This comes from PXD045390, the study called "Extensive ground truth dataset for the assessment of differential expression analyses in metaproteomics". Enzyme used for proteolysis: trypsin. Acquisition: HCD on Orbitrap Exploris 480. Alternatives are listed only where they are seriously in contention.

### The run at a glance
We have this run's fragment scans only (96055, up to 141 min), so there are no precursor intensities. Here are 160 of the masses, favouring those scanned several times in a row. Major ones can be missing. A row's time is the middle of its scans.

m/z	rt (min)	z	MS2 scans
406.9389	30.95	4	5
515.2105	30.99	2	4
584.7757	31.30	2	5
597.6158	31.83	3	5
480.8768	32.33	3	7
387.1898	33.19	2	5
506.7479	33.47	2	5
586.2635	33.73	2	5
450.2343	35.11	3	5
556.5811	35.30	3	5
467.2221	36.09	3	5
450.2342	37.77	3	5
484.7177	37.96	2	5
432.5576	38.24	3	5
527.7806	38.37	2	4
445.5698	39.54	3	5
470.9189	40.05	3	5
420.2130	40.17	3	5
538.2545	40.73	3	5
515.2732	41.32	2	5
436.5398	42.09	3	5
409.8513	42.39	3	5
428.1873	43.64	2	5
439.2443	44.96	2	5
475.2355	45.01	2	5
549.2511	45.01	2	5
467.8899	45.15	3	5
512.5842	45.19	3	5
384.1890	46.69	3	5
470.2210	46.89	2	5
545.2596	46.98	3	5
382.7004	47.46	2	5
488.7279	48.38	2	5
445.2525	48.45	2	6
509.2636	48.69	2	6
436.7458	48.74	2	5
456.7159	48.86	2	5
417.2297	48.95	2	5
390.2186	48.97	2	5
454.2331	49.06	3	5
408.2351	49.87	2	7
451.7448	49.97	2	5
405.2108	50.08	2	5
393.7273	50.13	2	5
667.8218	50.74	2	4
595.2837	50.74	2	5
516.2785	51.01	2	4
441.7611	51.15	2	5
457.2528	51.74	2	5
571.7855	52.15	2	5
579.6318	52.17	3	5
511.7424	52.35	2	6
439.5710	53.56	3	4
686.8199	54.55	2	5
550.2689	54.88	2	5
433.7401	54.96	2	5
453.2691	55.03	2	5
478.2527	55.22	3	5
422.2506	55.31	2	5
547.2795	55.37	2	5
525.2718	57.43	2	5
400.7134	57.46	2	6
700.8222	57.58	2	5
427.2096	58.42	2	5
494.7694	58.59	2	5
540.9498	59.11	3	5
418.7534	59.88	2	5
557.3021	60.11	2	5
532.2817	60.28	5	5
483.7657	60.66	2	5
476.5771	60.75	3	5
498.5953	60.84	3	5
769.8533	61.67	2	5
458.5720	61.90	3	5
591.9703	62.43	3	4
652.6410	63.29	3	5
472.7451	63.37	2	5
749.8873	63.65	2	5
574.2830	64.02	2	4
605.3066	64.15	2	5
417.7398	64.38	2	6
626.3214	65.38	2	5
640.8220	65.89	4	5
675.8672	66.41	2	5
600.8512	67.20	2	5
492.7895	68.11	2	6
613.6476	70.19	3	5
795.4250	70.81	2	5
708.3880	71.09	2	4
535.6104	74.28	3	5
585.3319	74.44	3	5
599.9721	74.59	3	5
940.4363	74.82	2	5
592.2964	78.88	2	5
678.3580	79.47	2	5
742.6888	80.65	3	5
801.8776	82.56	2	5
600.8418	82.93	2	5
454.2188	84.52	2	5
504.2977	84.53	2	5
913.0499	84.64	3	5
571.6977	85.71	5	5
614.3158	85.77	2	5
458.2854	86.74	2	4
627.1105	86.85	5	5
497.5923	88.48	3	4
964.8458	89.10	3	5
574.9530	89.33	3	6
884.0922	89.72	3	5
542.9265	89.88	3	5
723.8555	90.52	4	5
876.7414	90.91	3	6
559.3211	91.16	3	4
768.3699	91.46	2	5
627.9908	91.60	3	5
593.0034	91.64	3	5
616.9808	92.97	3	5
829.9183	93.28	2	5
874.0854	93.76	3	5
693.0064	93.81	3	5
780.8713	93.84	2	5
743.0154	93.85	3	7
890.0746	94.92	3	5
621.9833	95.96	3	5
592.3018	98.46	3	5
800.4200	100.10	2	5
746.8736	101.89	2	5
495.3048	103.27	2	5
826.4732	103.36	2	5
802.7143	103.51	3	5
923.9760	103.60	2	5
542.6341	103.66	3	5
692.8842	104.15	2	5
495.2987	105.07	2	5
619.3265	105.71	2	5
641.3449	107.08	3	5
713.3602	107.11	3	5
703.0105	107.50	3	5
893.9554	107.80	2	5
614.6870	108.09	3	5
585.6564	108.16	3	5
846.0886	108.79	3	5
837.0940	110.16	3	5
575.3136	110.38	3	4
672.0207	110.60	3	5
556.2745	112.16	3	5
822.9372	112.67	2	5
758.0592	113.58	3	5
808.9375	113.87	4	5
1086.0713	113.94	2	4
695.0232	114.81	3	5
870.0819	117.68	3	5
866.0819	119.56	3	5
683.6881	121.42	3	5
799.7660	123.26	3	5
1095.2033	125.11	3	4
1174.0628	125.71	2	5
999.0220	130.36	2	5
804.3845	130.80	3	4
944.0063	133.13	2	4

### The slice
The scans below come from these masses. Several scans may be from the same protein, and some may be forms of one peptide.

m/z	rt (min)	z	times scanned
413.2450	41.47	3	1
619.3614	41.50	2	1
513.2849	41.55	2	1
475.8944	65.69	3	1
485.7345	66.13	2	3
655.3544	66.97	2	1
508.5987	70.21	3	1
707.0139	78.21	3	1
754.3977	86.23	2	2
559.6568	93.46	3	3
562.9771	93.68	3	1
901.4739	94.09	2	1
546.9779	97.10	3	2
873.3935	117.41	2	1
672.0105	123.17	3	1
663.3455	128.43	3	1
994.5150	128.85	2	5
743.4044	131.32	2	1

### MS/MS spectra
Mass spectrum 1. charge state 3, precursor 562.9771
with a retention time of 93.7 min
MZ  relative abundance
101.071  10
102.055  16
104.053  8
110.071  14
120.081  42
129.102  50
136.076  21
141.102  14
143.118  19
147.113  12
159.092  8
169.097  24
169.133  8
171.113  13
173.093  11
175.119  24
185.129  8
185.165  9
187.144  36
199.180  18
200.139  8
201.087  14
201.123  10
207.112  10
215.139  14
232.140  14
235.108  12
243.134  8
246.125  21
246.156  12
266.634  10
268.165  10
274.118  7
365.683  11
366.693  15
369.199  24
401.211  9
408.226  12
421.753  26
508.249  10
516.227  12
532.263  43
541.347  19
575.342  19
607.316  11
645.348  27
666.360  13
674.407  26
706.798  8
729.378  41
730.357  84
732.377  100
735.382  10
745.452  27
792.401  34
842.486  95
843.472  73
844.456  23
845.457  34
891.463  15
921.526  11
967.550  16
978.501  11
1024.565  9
Peaks accounted for:
y_1+ +R: 175.119
y_2+ +G: 232.140
y_3+ +H: 369.199
y_4+ +Y: 532.263
y_4++: 266.634
y_5+ +L: 645.348
y_6+ +S: 732.377
y_6++: 366.693
y_7+ +L: 845.457
b_2+ +KA: 200.139
b_7+: 729.378
b_10-H2O+: 1024.565
imm(E): 102.055
imm(H): 110.071
imm(Y): 136.076
Ranked matches:
- KATLAEDLLSLYHGR - 99%
Protein: Glutamate--cysteine ligase (RL0855, Q1ML03, Rhizobium johnstonii)

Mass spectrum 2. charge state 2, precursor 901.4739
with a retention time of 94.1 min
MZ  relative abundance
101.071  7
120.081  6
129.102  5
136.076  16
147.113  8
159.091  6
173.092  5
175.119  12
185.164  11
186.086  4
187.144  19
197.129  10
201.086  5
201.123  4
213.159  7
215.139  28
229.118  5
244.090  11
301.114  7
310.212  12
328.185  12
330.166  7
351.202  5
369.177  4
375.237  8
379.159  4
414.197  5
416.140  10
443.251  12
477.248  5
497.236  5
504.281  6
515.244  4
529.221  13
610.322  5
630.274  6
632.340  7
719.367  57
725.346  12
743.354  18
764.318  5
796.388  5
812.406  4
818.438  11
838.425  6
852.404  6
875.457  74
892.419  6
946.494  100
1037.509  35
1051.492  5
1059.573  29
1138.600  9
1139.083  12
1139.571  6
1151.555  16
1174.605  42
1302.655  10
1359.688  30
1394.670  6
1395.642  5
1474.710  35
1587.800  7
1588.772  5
Peaks accounted for:
y_1+ +R: 175.119
y_3+ +SL: 375.237
y_4+ +E: 504.281
y_5+ +Q: 632.340
y_6+ +S: 719.367
y_7+ +V: 818.438
y_8+ +G: 875.457
y_9+ +A: 946.494
y_10+ +I: 1059.573
y_11+ +D: 1174.605
y_12+ +Q: 1302.655
y_13+ +G: 1359.688
y_14+ +D: 1474.710
y_15+ +I: 1587.800
b_2+ +IT: 215.139
b_4+ +ID: 443.251
b_7+ +GQD: 743.354
b_2-H2O+: 197.129
b_3-H2O+: 310.212
b_6-H2O+: 610.322
b_7-H2O+: 725.346
b_8-H2O+: 838.425
a_2+: 187.144
int. GQ: 186.086
int. SL: 201.123
int. ID: 229.118
int. QD: 244.090
int. DGQ: 301.114
int. TID: 330.166
int. IDGQ: 414.197
int. DGQD: 416.140
imm(Q): 101.071
Ranked matches:
- ITIDGQDIAGVSQESLR - 90%
Protein: ATP-binding component of ABC transporter (RL3490, Q1MDJ9, Rhizobium johnstonii)

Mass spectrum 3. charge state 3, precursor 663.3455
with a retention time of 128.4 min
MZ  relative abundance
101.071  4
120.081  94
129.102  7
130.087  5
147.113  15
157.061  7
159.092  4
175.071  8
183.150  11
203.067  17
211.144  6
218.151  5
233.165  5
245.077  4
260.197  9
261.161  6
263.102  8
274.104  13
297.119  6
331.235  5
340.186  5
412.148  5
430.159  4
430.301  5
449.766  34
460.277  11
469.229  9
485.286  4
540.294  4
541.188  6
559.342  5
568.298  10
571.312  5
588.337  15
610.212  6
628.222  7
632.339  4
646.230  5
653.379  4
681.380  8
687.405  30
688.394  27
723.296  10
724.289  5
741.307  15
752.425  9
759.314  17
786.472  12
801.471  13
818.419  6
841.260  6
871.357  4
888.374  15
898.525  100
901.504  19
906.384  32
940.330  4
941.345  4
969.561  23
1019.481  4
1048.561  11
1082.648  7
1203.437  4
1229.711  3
Peaks accounted for:
y_1+ +K: 147.113
y_2+ +A: 218.151
y_3+ +L: 331.235
y_4+ +V: 430.301
y_5+ +E: 559.342
y_6+ +E: 688.394
y_7+ +L: 801.471
y_8+ +P: 898.525
y_8++: 449.766
y_9+ +A: 969.561
y_9++: 485.286
y_10+ +L: 1082.648
y_11+ +F: 1229.711
b_4+: 430.159
b_6+ +ES: 646.230
b_7+ +I: 759.314
b_8+ +F: 906.384
b_9+ +L: 1019.481
y_1-H2O+: 129.102
y_1-NH3+: 130.087
b_3-H2O+: 297.119
b_4-H2O+: 412.148
b_5-H2O+: 541.188
b_6-H2O+: 628.222
b_7-H2O+: 741.307
b_8-H2O+: 888.374
int. PL-CO: 183.150
int. PL: 211.144
int. IF-CO: 233.165
int. DE: 245.077
int. IF: 261.161
int. PLE: 340.186
int. PLEE: 469.229
int. PLEEV: 568.298
int. PLEEVL: 681.380
imm(Q): 101.071
imm(F): 120.081
Ranked matches:
- EGQDESIFLAPLEEVLAK - 99%
Protein: Glutamate--cysteine ligase (RL0855, Q1ML03, Rhizobium johnstonii)

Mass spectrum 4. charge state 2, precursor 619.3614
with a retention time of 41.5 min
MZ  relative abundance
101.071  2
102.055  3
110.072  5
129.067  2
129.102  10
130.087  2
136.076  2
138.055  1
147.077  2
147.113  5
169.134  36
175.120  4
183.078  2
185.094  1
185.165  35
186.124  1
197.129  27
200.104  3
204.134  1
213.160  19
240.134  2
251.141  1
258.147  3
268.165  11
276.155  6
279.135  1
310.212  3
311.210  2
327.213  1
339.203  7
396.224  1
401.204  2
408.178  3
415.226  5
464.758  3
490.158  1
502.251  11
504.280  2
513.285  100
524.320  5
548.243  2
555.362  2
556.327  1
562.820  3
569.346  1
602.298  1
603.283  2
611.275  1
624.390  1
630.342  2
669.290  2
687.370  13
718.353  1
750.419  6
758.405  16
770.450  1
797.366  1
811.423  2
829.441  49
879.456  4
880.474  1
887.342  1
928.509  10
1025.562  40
Peaks accounted for:
y_1+ +K: 147.113
y_2+ +E: 276.155
y_4+ +PE: 502.251
y_5+ +K: 630.342
y_6+ +G: 687.370
y_7+ +A: 758.405
y_8+ +A: 829.441
y_8++: 415.226
y_9+ +V: 928.509
y_9++: 464.758
y_10+ +P: 1025.562
y_10++: 513.285
y_11++ +V: 562.820
b_2+ +IV: 213.160
b_3+ +P: 310.212
y_1-H2O+: 129.102
y_1-NH3+: 130.087
y_2-H2O+: 258.147
y_8-H2O+: 811.423
y_10-H2O++: 504.280
a_2+: 185.165
int. AG-CO: 101.071
int. AG: 129.067
int. VP-CO: 169.134
int. GK: 186.124
int. VP: 197.129
int. AAG: 200.104
int. PVA: 268.165
int. PVAA: 339.203
int. PVAAG: 396.224
int. PVAAGK: 524.320
imm(E): 102.055
Ranked matches:
- IVPVAAGKPEEK - 99%
Protein: Anti-sigma K factor RskA C-terminal domain-containing protein (RL0446, Q1MM65, Rhizobium johnstonii)

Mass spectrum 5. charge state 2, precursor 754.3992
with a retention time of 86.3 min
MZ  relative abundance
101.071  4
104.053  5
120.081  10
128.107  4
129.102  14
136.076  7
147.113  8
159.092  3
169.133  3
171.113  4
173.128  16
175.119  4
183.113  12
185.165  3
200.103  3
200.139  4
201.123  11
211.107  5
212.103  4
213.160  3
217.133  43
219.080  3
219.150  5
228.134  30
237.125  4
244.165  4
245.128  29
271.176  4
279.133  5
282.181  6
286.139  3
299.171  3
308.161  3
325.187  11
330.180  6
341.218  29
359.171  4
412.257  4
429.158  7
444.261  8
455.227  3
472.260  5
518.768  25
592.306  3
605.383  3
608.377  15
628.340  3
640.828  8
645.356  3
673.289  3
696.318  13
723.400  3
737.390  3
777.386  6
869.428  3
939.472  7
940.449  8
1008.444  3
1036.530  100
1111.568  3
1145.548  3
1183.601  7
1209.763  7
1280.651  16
Peaks accounted for:
y_1+ +K: 147.113
y_2+ +P: 244.165
y_3+ +P: 341.218
y_4+ +A: 412.257
y_6+ +PV: 608.377
y_7+ +D: 723.400
y_9+ +SE: 939.472
y_10+ +P: 1036.530
y_10++: 518.768
y_11+ +F: 1183.601
y_11++: 592.306
y_12+ +P: 1280.651
y_12++: 640.828
b_2+ +LN: 228.134
b_3+ +P: 325.187
b_4+ +F: 472.260
y_1-H2O+: 129.102
b_2-NH3+: 211.107
b_3-NH3+: 308.161
b_4-NH3+: 455.227
a_2+: 200.139
a_4+: 444.261
int. VA: 171.113
int. NP: 212.103
int. PF-CO: 217.133
int. PF: 245.128
int. NPF: 359.171
imm(F): 120.081
Ranked matches:
- LNPFPSEDPVAPPK - 90%
Protein: ATP-binding component of ABC transporter (RL3490, Q1MDJ9, Rhizobium johnstonii)

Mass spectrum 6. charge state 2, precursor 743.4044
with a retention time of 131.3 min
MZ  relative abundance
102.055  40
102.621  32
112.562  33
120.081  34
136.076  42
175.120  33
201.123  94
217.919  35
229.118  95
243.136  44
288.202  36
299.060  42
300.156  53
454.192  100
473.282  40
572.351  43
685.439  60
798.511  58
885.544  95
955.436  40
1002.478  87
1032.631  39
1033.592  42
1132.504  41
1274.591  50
Peaks accounted for:
y_1+ +R: 175.120
y_2+ +L: 288.202
y_4+ +NA: 473.282
y_5+ +V: 572.351
y_6+ +L: 685.439
y_7+ +L: 798.511
y_8+ +S: 885.544
y_9+ +F: 1032.631
b_5+: 454.192
int. SL: 201.123
imm(F): 120.081
Ranked matches:
- [-17.0265]-QSSPAFSLLVNALR - 99%
Protein: HTH-type transcriptional regulator TtuA (RL2354, Q1MGS5, Rhizobium johnstonii)

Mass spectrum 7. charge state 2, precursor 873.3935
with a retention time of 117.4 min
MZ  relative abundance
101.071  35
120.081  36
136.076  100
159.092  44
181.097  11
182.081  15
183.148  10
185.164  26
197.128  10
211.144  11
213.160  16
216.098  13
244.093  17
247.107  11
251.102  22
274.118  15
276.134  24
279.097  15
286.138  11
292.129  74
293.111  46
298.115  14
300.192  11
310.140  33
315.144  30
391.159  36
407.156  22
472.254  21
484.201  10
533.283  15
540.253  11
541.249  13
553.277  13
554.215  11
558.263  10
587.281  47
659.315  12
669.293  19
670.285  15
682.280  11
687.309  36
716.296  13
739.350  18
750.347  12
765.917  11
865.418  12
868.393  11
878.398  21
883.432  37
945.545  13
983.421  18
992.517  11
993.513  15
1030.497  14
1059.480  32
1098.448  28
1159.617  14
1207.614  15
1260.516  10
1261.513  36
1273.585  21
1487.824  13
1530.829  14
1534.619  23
Peaks accounted for:
y_1+ +Y: 182.081
y_2+ +Q: 310.140
y_5+ +QDY: 716.296
y_8+ +PVF: 1059.480
b_2+ +WQ: 315.144
b_5+ +GSV: 558.263
b_6+ +E: 687.309
b_8+ +PV: 883.432
b_9+ +F: 1030.497
b_11+ +QD: 1273.585
y_2-H2O+: 292.129
y_2-NH3+: 293.111
b_2-NH3+: 298.115
b_5-H2O+: 540.253
b_6-H2O+: 669.293
b_6-NH3+: 670.285
b_8-H2O+: 865.418
a_6+: 659.315
int. PV: 197.128
int. QD-CO: 216.098
int. QD: 244.093
int. DY-CO: 251.102
int. FQ: 276.134
int. DY: 279.097
int. FQD: 391.159
int. QDY: 407.156
int. PVFQ: 472.254
int. PVFQD: 587.281
int. PVFQDY: 750.347
imm(Q): 101.071
imm(F): 120.081
imm(Y): 136.076
imm(W): 159.092
Ranked matches:
- WQGSVEPVFQDYQY - 99%
Protein: Glutamate--cysteine ligase (RL0855, Q1ML03, Rhizobium johnstonii)

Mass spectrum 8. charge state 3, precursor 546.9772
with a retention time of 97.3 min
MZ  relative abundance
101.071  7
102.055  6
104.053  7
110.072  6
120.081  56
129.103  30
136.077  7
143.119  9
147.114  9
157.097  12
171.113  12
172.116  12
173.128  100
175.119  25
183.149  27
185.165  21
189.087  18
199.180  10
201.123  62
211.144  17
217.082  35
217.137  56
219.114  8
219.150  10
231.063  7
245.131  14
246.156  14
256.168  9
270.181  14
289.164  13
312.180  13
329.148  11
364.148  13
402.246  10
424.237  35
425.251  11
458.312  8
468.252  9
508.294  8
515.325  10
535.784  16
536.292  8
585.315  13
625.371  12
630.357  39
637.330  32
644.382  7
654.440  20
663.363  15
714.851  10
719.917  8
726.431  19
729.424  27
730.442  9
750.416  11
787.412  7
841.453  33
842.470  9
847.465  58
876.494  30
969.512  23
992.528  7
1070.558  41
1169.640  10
Peaks accounted for:
y_1+ +R: 175.119
y_2+ +H: 312.180
y_5+ +SLL: 625.371
y_6+ +T: 726.431
y_7+ +D: 841.453
y_8+ +Q: 969.512
y_9+ +T: 1070.558
y_9++: 535.784
y_10+ +V: 1169.640
y_10++: 585.315
y_12++ +GV: 663.363
b_2+ +SL: 201.123
a_2+: 173.128
int. GVV: 256.168
int. IGV: 270.181
imm(Q): 101.071
imm(H): 110.072
Ranked matches:
- SLIGVVTQDTSLLHR - 99%
Protein: ATP-binding component of ABC transporter (RL3490, Q1MDJ9, Rhizobium johnstonii)

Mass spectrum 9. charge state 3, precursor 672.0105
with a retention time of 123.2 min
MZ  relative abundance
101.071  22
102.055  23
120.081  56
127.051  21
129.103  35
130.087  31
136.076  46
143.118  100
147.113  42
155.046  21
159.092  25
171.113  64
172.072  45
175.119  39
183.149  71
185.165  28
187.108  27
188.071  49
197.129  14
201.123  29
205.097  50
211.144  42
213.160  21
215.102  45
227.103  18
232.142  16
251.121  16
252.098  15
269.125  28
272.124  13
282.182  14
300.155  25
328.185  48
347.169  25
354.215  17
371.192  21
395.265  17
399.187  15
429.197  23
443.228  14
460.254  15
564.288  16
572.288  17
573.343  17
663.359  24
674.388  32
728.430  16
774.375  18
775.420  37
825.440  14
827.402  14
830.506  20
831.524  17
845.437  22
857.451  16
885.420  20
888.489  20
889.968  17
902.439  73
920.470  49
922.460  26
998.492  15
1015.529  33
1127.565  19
Peaks accounted for: no ion series assigned
Ranked matches: unassigned

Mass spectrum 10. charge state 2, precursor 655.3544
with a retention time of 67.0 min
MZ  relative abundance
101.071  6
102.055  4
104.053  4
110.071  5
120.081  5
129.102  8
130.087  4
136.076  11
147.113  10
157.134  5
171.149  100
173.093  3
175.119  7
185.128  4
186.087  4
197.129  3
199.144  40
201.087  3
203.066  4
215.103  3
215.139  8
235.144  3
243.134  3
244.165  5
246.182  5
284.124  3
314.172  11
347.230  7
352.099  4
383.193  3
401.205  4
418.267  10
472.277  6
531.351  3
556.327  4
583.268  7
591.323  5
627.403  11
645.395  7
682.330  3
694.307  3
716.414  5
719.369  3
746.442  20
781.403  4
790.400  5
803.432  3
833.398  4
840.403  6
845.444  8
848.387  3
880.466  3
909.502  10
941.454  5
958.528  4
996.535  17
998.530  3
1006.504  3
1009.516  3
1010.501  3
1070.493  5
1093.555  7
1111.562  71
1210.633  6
Peaks accounted for:
y_1+ +K: 147.113
y_2+ +V: 246.182
y_3+ +T: 347.230
y_4+ +A: 418.267
y_5+ +I: 531.351
y_6+ +N: 645.395
y_7+ +T: 746.442
y_8+ +Y: 909.502
y_9+ +S: 996.535
y_10+ +D: 1111.562
y_11+ +V: 1210.633
b_2+ +VV: 199.144
b_3+ +D: 314.172
b_4+ +S: 401.205
y_1-H2O+: 129.102
y_1-NH3+: 130.087
y_10-H2O+: 1093.555
b_4-H2O+: 383.193
a_2+: 171.149
int. IA-CO: 157.134
int. AT: 173.093
int. IA: 185.128
int. DS: 203.066
int. VD: 215.103
imm(Y): 136.076
Ranked matches:
- VVDSYTNIATVK - 99%
Protein: ATP-binding component of ABC transporter (RL3490, Q1MDJ9, Rhizobium johnstonii)

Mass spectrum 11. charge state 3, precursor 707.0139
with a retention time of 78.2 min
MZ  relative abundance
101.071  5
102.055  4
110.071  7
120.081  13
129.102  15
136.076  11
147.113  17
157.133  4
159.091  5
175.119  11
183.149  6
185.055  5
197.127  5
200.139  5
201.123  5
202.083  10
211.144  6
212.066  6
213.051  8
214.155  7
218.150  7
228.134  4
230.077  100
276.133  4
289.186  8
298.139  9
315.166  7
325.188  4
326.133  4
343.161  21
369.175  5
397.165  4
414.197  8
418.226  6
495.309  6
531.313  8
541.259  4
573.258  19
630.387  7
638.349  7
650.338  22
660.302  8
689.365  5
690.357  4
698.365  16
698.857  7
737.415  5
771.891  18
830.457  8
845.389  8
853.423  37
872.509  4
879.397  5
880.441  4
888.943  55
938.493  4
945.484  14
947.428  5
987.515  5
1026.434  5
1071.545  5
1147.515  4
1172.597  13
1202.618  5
Peaks accounted for:
y_1+ +K: 147.113
y_2+ +A: 218.150
y_3+ +A: 289.186
y_4+ +E: 418.226
y_5+ +I: 531.313
y_6+ +V: 630.387
y_8+ +AE: 830.457
y_9+ +D: 945.484
y_15++: 771.891
y_16++ +Y: 853.423
y_17++ +A: 888.943
b_2+ +DN: 230.077
b_3+ +I: 343.161
b_4+ +A: 414.197
y_1-H2O+: 129.102
y_2-H2O+: 200.139
y_2-NH3+: 201.123
b_2-H2O+: 212.066
b_2-NH3+: 213.051
b_3-NH3+: 326.133
a_2+: 202.083
a_3+: 315.166
int. NI: 228.134
imm(E): 102.055
imm(Y): 136.076
Ranked matches:
- DNIAYGRPDATDAEVIEAAK - 99%
Protein: ATP-binding component of ABC transporter (RL3490, Q1MDJ9, Rhizobium johnstonii)

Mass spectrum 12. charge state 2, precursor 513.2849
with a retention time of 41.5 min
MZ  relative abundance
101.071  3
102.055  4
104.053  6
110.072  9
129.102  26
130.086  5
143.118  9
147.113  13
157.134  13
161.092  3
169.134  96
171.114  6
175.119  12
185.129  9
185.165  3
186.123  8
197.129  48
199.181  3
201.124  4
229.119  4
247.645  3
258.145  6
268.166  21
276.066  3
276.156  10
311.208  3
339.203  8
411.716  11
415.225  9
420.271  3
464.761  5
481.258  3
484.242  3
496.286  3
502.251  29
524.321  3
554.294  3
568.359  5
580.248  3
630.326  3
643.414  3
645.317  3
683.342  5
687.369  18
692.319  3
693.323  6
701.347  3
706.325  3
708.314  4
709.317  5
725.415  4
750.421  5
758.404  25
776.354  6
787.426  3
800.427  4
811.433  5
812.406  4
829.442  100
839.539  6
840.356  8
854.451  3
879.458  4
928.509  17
Relative to scan 4, this peptide measures about 212.15 Da lighter. Shared peaks include scan 4's y_2+, y_4+, y_6+, y_7+, y_8+, y_8++, y_9+ and y_9++.
Peaks accounted for:
y_1+ +K: 147.113
y_2+ +E: 276.156
y_4+ +PE: 502.251
y_6+ +GK: 687.369
y_7+ +A: 758.404
y_8+ +A: 829.442
y_8++: 415.225
y_9+ +V: 928.509
y_9++: 464.761
b_2+ +PV: 197.129
b_3+ +A: 268.166
b_4+ +A: 339.203
b_6+ +GK: 524.321
b_8+ +PE: 750.421
b_9+ +E: 879.458
y_1-H2O+: 129.102
y_1-NH3+: 130.086
y_2-H2O+: 258.145
y_4-H2O+: 484.242
y_8-H2O+: 811.433
a_2+: 169.134
a_4+: 311.208
int. VA-CO: 143.118
int. VA: 171.114
int. GK: 186.123
imm(E): 102.055
Ranked matches:
- PVAAGKPEEK - 99%
Protein: Anti-sigma K factor RskA C-terminal domain-containing protein (RL0446, Q1MM65, Rhizobium johnstonii)

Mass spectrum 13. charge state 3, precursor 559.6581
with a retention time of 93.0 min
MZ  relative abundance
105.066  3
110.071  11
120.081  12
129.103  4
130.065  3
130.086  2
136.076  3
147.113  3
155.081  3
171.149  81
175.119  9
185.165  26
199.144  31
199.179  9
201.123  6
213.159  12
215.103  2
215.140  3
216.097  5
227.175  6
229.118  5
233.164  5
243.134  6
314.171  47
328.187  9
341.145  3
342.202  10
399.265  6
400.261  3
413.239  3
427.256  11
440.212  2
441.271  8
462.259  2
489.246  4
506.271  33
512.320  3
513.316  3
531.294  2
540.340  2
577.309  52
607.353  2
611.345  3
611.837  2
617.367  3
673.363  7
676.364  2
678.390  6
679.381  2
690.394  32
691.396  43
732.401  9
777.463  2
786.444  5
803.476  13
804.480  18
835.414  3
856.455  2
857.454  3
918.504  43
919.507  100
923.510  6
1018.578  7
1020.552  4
Peaks accounted for: no ion series assigned
Ranked matches: no reliable match

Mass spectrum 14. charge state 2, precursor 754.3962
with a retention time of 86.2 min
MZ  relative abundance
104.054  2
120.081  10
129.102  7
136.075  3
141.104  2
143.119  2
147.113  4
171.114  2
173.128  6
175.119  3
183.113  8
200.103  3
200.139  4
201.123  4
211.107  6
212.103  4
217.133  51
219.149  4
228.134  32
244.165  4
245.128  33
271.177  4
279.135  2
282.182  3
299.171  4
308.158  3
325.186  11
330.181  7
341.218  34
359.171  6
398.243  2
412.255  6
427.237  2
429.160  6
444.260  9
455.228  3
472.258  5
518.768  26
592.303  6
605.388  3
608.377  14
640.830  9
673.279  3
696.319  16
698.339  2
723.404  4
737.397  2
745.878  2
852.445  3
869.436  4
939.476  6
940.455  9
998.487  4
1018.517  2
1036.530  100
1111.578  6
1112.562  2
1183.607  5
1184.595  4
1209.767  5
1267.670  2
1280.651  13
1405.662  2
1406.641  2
The same precursor as scan 5 and at about the same time. Recurring here: that scan's y_7+, y_9+, y_10+, y_10++, y_11+, y_11++, y_12+ and y_12++.
Peaks accounted for:
y_1+ +K: 147.113
y_2+ +P: 244.165
y_3+ +P: 341.218
y_4+ +A: 412.255
y_6+ +PV: 608.377
y_7+ +D: 723.404
y_8+ +E: 852.445
y_9+ +S: 939.476
y_10+ +P: 1036.530
y_10++: 518.768
y_11+ +F: 1183.607
y_11++: 592.303
y_12+ +P: 1280.651
y_12++: 640.830
b_2+ +LN: 228.134
b_3+ +P: 325.186
b_4+ +F: 472.258
y_1-H2O+: 129.102
y_10-H2O+: 1018.517
b_2-NH3+: 211.107
b_3-NH3+: 308.158
b_4-NH3+: 455.228
a_2+: 200.139
a_4+: 444.260
precursor-NH3++: 745.878
int. VA-CO: 143.119
int. VA: 171.114
int. NP: 212.103
int. PF-CO: 217.133
int. PF: 245.128
int. NPF: 359.171
int. PSED: 429.160
int. PFPSED: 673.279
imm(F): 120.081
Ranked matches:
- LNPFPSEDPVAPPK - 99%
Protein: ATP-binding component of ABC transporter (RL3490, Q1MDJ9, Rhizobium johnstonii)
Probable co-eluting peptide: GALGVLESDHLLER [z=2] - y_1+ 175.119, b_4+ 299.171, b_5+ 398.243, y_8+ 998.487, y_9+ 1111.578, y_11+ 1267.670

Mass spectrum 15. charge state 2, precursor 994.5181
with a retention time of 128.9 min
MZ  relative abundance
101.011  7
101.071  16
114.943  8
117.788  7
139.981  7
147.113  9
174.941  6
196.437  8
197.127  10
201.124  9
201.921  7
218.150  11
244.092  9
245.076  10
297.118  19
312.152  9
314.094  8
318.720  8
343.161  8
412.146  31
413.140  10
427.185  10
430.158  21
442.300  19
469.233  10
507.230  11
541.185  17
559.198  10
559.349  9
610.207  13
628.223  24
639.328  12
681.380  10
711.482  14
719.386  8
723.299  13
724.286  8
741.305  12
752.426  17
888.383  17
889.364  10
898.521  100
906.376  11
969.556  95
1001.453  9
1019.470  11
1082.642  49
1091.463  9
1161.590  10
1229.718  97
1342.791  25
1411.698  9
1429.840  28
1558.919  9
Same neutral mass as scan 3, in a different charge state and at about the same time. Shared peaks include that scan's b_9+, y_1+, y_2+, y_5+, y_8+, y_9+, y_10+ and y_11+.
Peaks accounted for:
y_1+ +K: 147.113
y_2+ +A: 218.150
y_5+ +EVL: 559.349
y_8+ +PLE: 898.521
y_9+ +A: 969.556
y_10+ +L: 1082.642
y_11+ +F: 1229.718
y_12+ +I: 1342.791
y_13+ +S: 1429.840
b_4+: 430.158
b_5+ +E: 559.198
b_8+ +SIF: 906.376
b_9+ +L: 1019.470
y_2-NH3+: 201.124
b_3-H2O+: 297.118
b_4-H2O+: 412.146
b_5-H2O+: 541.185
b_6-H2O+: 628.223
b_7-H2O+: 741.305
b_8-H2O+: 888.383
b_8-NH3+: 889.364
b_9-H2O+: 1001.453
b_13-H2O+: 1411.698
int. QD: 244.092
int. DE: 245.076
int. PLEEVL: 681.380
imm(Q): 101.071
Ranked matches:
- EGQDESIFLAPLEEVLAK - 99%
Protein: Glutamate--cysteine ligase (RL0855, Q1ML03, Rhizobium johnstonii)

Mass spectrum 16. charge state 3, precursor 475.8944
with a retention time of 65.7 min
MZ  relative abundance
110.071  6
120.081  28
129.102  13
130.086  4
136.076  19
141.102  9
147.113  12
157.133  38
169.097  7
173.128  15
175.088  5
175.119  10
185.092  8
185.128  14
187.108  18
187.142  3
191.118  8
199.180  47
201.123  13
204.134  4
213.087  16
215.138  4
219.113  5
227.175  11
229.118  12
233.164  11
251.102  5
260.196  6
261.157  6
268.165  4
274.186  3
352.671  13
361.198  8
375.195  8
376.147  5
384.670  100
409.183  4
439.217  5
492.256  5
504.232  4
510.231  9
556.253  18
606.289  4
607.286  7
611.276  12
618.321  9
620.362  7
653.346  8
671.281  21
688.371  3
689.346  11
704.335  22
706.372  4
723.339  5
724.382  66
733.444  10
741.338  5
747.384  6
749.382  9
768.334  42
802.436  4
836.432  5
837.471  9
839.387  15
Peaks accounted for:
y_1+ +K: 147.113
y_2+ +N: 261.157
b_2+ +AL: 185.128
y_1-H2O+: 129.102
y_1-NH3+: 130.086
y_9-H2O++: 504.232
b_3-H2O+: 268.165
a_2+: 157.133
imm(Y): 136.076
Ranked matches:
- ALTDMGANDYINK - 35%
Protein: histidine kinase (KQP68_14870, A0ABD7TZX3, Bacteroides thetaiotaomicron), if the peptide is right

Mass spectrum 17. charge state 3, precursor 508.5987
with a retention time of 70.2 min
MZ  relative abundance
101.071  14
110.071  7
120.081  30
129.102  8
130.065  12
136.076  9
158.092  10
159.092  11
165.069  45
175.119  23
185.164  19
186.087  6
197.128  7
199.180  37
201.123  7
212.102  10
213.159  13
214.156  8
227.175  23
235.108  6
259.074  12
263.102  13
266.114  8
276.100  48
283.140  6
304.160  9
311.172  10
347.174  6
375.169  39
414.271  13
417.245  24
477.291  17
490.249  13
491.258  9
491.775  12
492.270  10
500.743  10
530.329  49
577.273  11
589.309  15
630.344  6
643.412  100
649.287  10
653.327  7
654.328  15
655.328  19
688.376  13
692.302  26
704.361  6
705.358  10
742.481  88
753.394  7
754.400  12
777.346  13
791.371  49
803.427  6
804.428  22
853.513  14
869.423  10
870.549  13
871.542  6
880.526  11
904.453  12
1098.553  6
Peaks accounted for:
y_4+: 414.271
y_6+ +TD: 630.344
b_6++: 311.172
y_1-H2O+: 129.102
b_5-H2O+: 490.249
a_3+: 214.156
imm(H): 110.071
imm(W): 159.092
Ranked matches:
- LGAHEISWTDPAVK - 40%
Protein: Exported binding protein transporter component (pRL120111, Q1M4Z4, Rhizobium johnstonii), if the peptide is right
Probable co-eluting peptide: M[+15.9949]QVILLER [z=2] - y_1+ 175.119, b_2+ 276.100, y_2+ 304.160, b_3+ 375.169, y_3+ 417.245, y_4+ 530.329, y_5+ 643.412, y_6+ 742.481

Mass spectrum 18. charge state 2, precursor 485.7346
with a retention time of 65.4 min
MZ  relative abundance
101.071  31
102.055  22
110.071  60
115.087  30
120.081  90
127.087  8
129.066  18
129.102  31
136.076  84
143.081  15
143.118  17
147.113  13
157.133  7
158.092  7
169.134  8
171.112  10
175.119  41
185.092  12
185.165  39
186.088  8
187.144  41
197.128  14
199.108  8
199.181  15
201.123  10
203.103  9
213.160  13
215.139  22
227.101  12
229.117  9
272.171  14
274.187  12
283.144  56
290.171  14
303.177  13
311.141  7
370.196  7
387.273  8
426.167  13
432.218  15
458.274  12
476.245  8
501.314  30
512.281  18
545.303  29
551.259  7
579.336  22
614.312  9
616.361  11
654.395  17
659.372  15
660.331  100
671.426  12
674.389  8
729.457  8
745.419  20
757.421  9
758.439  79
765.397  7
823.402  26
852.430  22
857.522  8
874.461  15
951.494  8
Peaks accounted for:
y_1+ +R: 175.119
y_3+ +AG: 303.177
y_4+ +E: 432.218
y_5+ +L: 545.303
y_6+ +D: 660.331
y_7+ +Y: 823.402
b_2+ +FY: 311.141
b_3+ +D: 426.167
y_1-NH3+: 158.092
a_2+: 283.144
imm(E): 102.055
imm(F): 120.081
imm(Y): 136.076
Ranked matches:
- FYDLEAGR - 99%
Protein: ATP-binding component of ABC transporter (RL3490, Q1MDJ9, Rhizobium johnstonii)

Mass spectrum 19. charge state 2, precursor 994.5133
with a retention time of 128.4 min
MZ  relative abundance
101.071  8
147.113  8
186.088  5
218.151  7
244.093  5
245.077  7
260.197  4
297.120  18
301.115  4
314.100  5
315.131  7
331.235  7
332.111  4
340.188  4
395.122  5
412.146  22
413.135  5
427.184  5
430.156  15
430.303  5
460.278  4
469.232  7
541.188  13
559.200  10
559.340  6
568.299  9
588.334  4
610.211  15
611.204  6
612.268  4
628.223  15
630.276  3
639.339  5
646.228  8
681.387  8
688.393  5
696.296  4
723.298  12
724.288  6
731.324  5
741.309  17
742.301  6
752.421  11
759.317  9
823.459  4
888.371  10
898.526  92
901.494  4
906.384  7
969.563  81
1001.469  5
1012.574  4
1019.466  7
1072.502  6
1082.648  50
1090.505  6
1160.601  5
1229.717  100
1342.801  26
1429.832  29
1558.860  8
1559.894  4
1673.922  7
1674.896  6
The same neutral mass as scan 3, at another charge and at about the same time. Recurring here: scan 3's y_3+, y_4+, y_5+, y_6+, y_8+, y_9+, y_10+ and y_11+.
Peaks accounted for:
y_1+ +K: 147.113
y_2+ +A: 218.151
y_3+ +L: 331.235
y_4+ +V: 430.303
y_5+ +E: 559.340
y_6+ +E: 688.393
y_8+ +PL: 898.526
y_9+ +A: 969.563
y_10+ +L: 1082.648
y_11+ +F: 1229.717
y_12+ +I: 1342.801
y_13+ +S: 1429.832
y_14+ +E: 1558.860
y_16++ +QD: 901.494
b_3+ +EGQ: 315.131
b_4+ +D: 430.156
b_5+ +E: 559.200
b_6+ +S: 646.228
b_7+ +I: 759.317
b_8+ +F: 906.384
b_9+ +L: 1019.466
b_10+ +A: 1090.505
b_3-H2O+: 297.120
b_4-H2O+: 412.146
b_4-NH3+: 413.135
b_5-H2O+: 541.188
b_6-H2O+: 628.223
b_7-H2O+: 741.309
b_8-H2O+: 888.371
b_9-H2O+: 1001.469
b_10-H2O+: 1072.502
a_7+: 731.324
int. GQ: 186.088
int. QD: 244.093
int. DE: 245.077
int. GQD: 301.115
int. DES-H2O: 314.100
int. DES: 332.111
int. PLE: 340.188
int. PLEE: 469.232
int. PLEEV: 568.299
int. PLEEVL: 681.387
imm(Q): 101.071
Ranked matches:
- EGQDESIFLAPLEEVLAK - 99%
Protein: Glutamate--cysteine ligase (RL0855, Q1ML03, Rhizobium johnstonii)

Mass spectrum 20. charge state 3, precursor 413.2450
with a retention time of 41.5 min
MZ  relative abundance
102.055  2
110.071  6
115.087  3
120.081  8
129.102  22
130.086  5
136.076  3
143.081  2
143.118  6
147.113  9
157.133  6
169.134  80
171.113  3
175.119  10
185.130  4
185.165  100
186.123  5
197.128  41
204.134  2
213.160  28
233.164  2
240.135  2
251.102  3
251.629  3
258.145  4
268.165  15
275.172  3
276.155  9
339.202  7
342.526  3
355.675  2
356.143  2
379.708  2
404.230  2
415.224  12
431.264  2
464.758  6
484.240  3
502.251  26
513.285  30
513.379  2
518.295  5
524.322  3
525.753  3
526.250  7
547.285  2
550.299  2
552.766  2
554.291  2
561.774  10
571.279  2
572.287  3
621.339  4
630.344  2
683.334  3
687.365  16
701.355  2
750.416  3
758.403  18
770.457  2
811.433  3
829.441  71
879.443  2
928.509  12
Same neutral mass as scan 4, in a different charge state and at about the same time. The peaks in common include that scan's y_5+, y_6+, y_7+, y_8+, y_8++, y_9+, y_9++ and y_10++.
Peaks accounted for:
y_1+ +K: 147.113
y_2+ +E: 276.155
y_4+ +PE: 502.251
y_4++: 251.629
y_5+ +K: 630.344
y_6+ +G: 687.365
y_7+ +A: 758.403
y_7++: 379.708
y_8+ +A: 829.441
y_8++: 415.224
y_9+ +V: 928.509
y_9++: 464.758
y_10++ +P: 513.285
y_10+++: 342.526
b_2+ +IV: 213.160
y_1-H2O+: 129.102
y_1-NH3+: 130.086
y_2-H2O+: 258.145
y_4-H2O+: 484.240
y_8-H2O+: 811.433
a_2+: 185.165
int. AA-CO: 115.087
int. AA: 143.081
int. VA-CO: 143.118
int. VP-CO: 169.134
int. VA: 171.113
int. GK: 186.123
int. VP: 197.128
int. PVA: 268.165
int. PVAA: 339.202
int. PEE: 356.143
int. PVAAGK: 524.322
imm(E): 102.055
Ranked matches:
- IVPVAAGKPEEK - 99%
Protein: Anti-sigma K factor RskA C-terminal domain-containing protein (RL0446, Q1MM65, Rhizobium johnstonii)
Probable co-eluting peptide: IVHEAAVSGVAGK [z=3] - y_2+ 204.134, y_3+ 275.172, y_5+ 431.264, y_6+ 518.295, b_5+ 550.299, b_6+ 621.339

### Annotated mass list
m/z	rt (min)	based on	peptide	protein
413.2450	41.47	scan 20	IVPVAAGKPEEK	Anti-sigma K factor RskA C-terminal domain-containing protein (Q1MM65)
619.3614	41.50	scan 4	IVPVAAGKPEEK	Anti-sigma K factor RskA C-terminal domain-containing protein (Q1MM65)
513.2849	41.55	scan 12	PVAAGKPEEK	Anti-sigma K factor RskA C-terminal domain-containing protein (Q1MM65)
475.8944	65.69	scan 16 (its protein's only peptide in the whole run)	ALTDMGANDYINK (only a guess)	histidine kinase (A0ABD7TZX3), if the peptide is right (rests on one peptide)
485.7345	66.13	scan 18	FYDLEAGR	ATP-binding component of ABC transporter (Q1MDJ9)
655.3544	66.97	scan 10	VVDSYTNIATVK	ATP-binding component of ABC transporter (Q1MDJ9)
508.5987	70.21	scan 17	LGAHEISWTDPAVK (only a guess)	Exported binding protein transporter component (Q1M4Z4), if the peptide is right
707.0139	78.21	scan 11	DNIAYGRPDATDAEVIEAAK	ATP-binding component of ABC transporter (Q1MDJ9)
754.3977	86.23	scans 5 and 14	LNPFPSEDPVAPPK	ATP-binding component of ABC transporter (Q1MDJ9)
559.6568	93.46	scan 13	unknown	-
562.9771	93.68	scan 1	KATLAEDLLSLYHGR	Glutamate--cysteine ligase (Q1ML03)
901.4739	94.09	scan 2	ITIDGQDIAGVSQESLR	ATP-binding component of ABC transporter (Q1MDJ9)
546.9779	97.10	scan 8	SLIGVVTQDTSLLHR	ATP-binding component of ABC transporter (Q1MDJ9)
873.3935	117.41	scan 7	WQGSVEPVFQDYQY	Glutamate--cysteine ligase (Q1ML03)
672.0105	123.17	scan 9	unknown	-
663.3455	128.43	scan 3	EGQDESIFLAPLEEVLAK	Glutamate--cysteine ligase (Q1ML03)
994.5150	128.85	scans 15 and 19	EGQDESIFLAPLEEVLAK	Glutamate--cysteine ligase (Q1ML03)
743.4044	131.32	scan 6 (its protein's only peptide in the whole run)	[-17.0265]-QSSPAFSLLVNALR	HTH-type transcriptional regulator TtuA (Q1MGS5) (rests on one peptide)

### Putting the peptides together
- Scans 1, 3, 7, 15 and 19: 3 peptides of Glutamate--cysteine ligase (RL0855, Q1ML03, Rhizobium johnstonii). These scans cover residues 411-457 of its 457 residues.
- Scans 2, 5, 8, 10, 11, 14 and 18: 6 peptides of ATP-binding component of ABC transporter (RL3490, Q1MDJ9, Rhizobium johnstonii). These scans cover residues 9-22, 224-235, 410-449 and 453-472 of its 618 residues.
- Scans 4, 12 and 20: 2 peptides of Anti-sigma K factor RskA C-terminal domain-containing protein (RL0446, Q1MM65, Rhizobium johnstonii). These scans cover residues 161-172 of its 243 residues.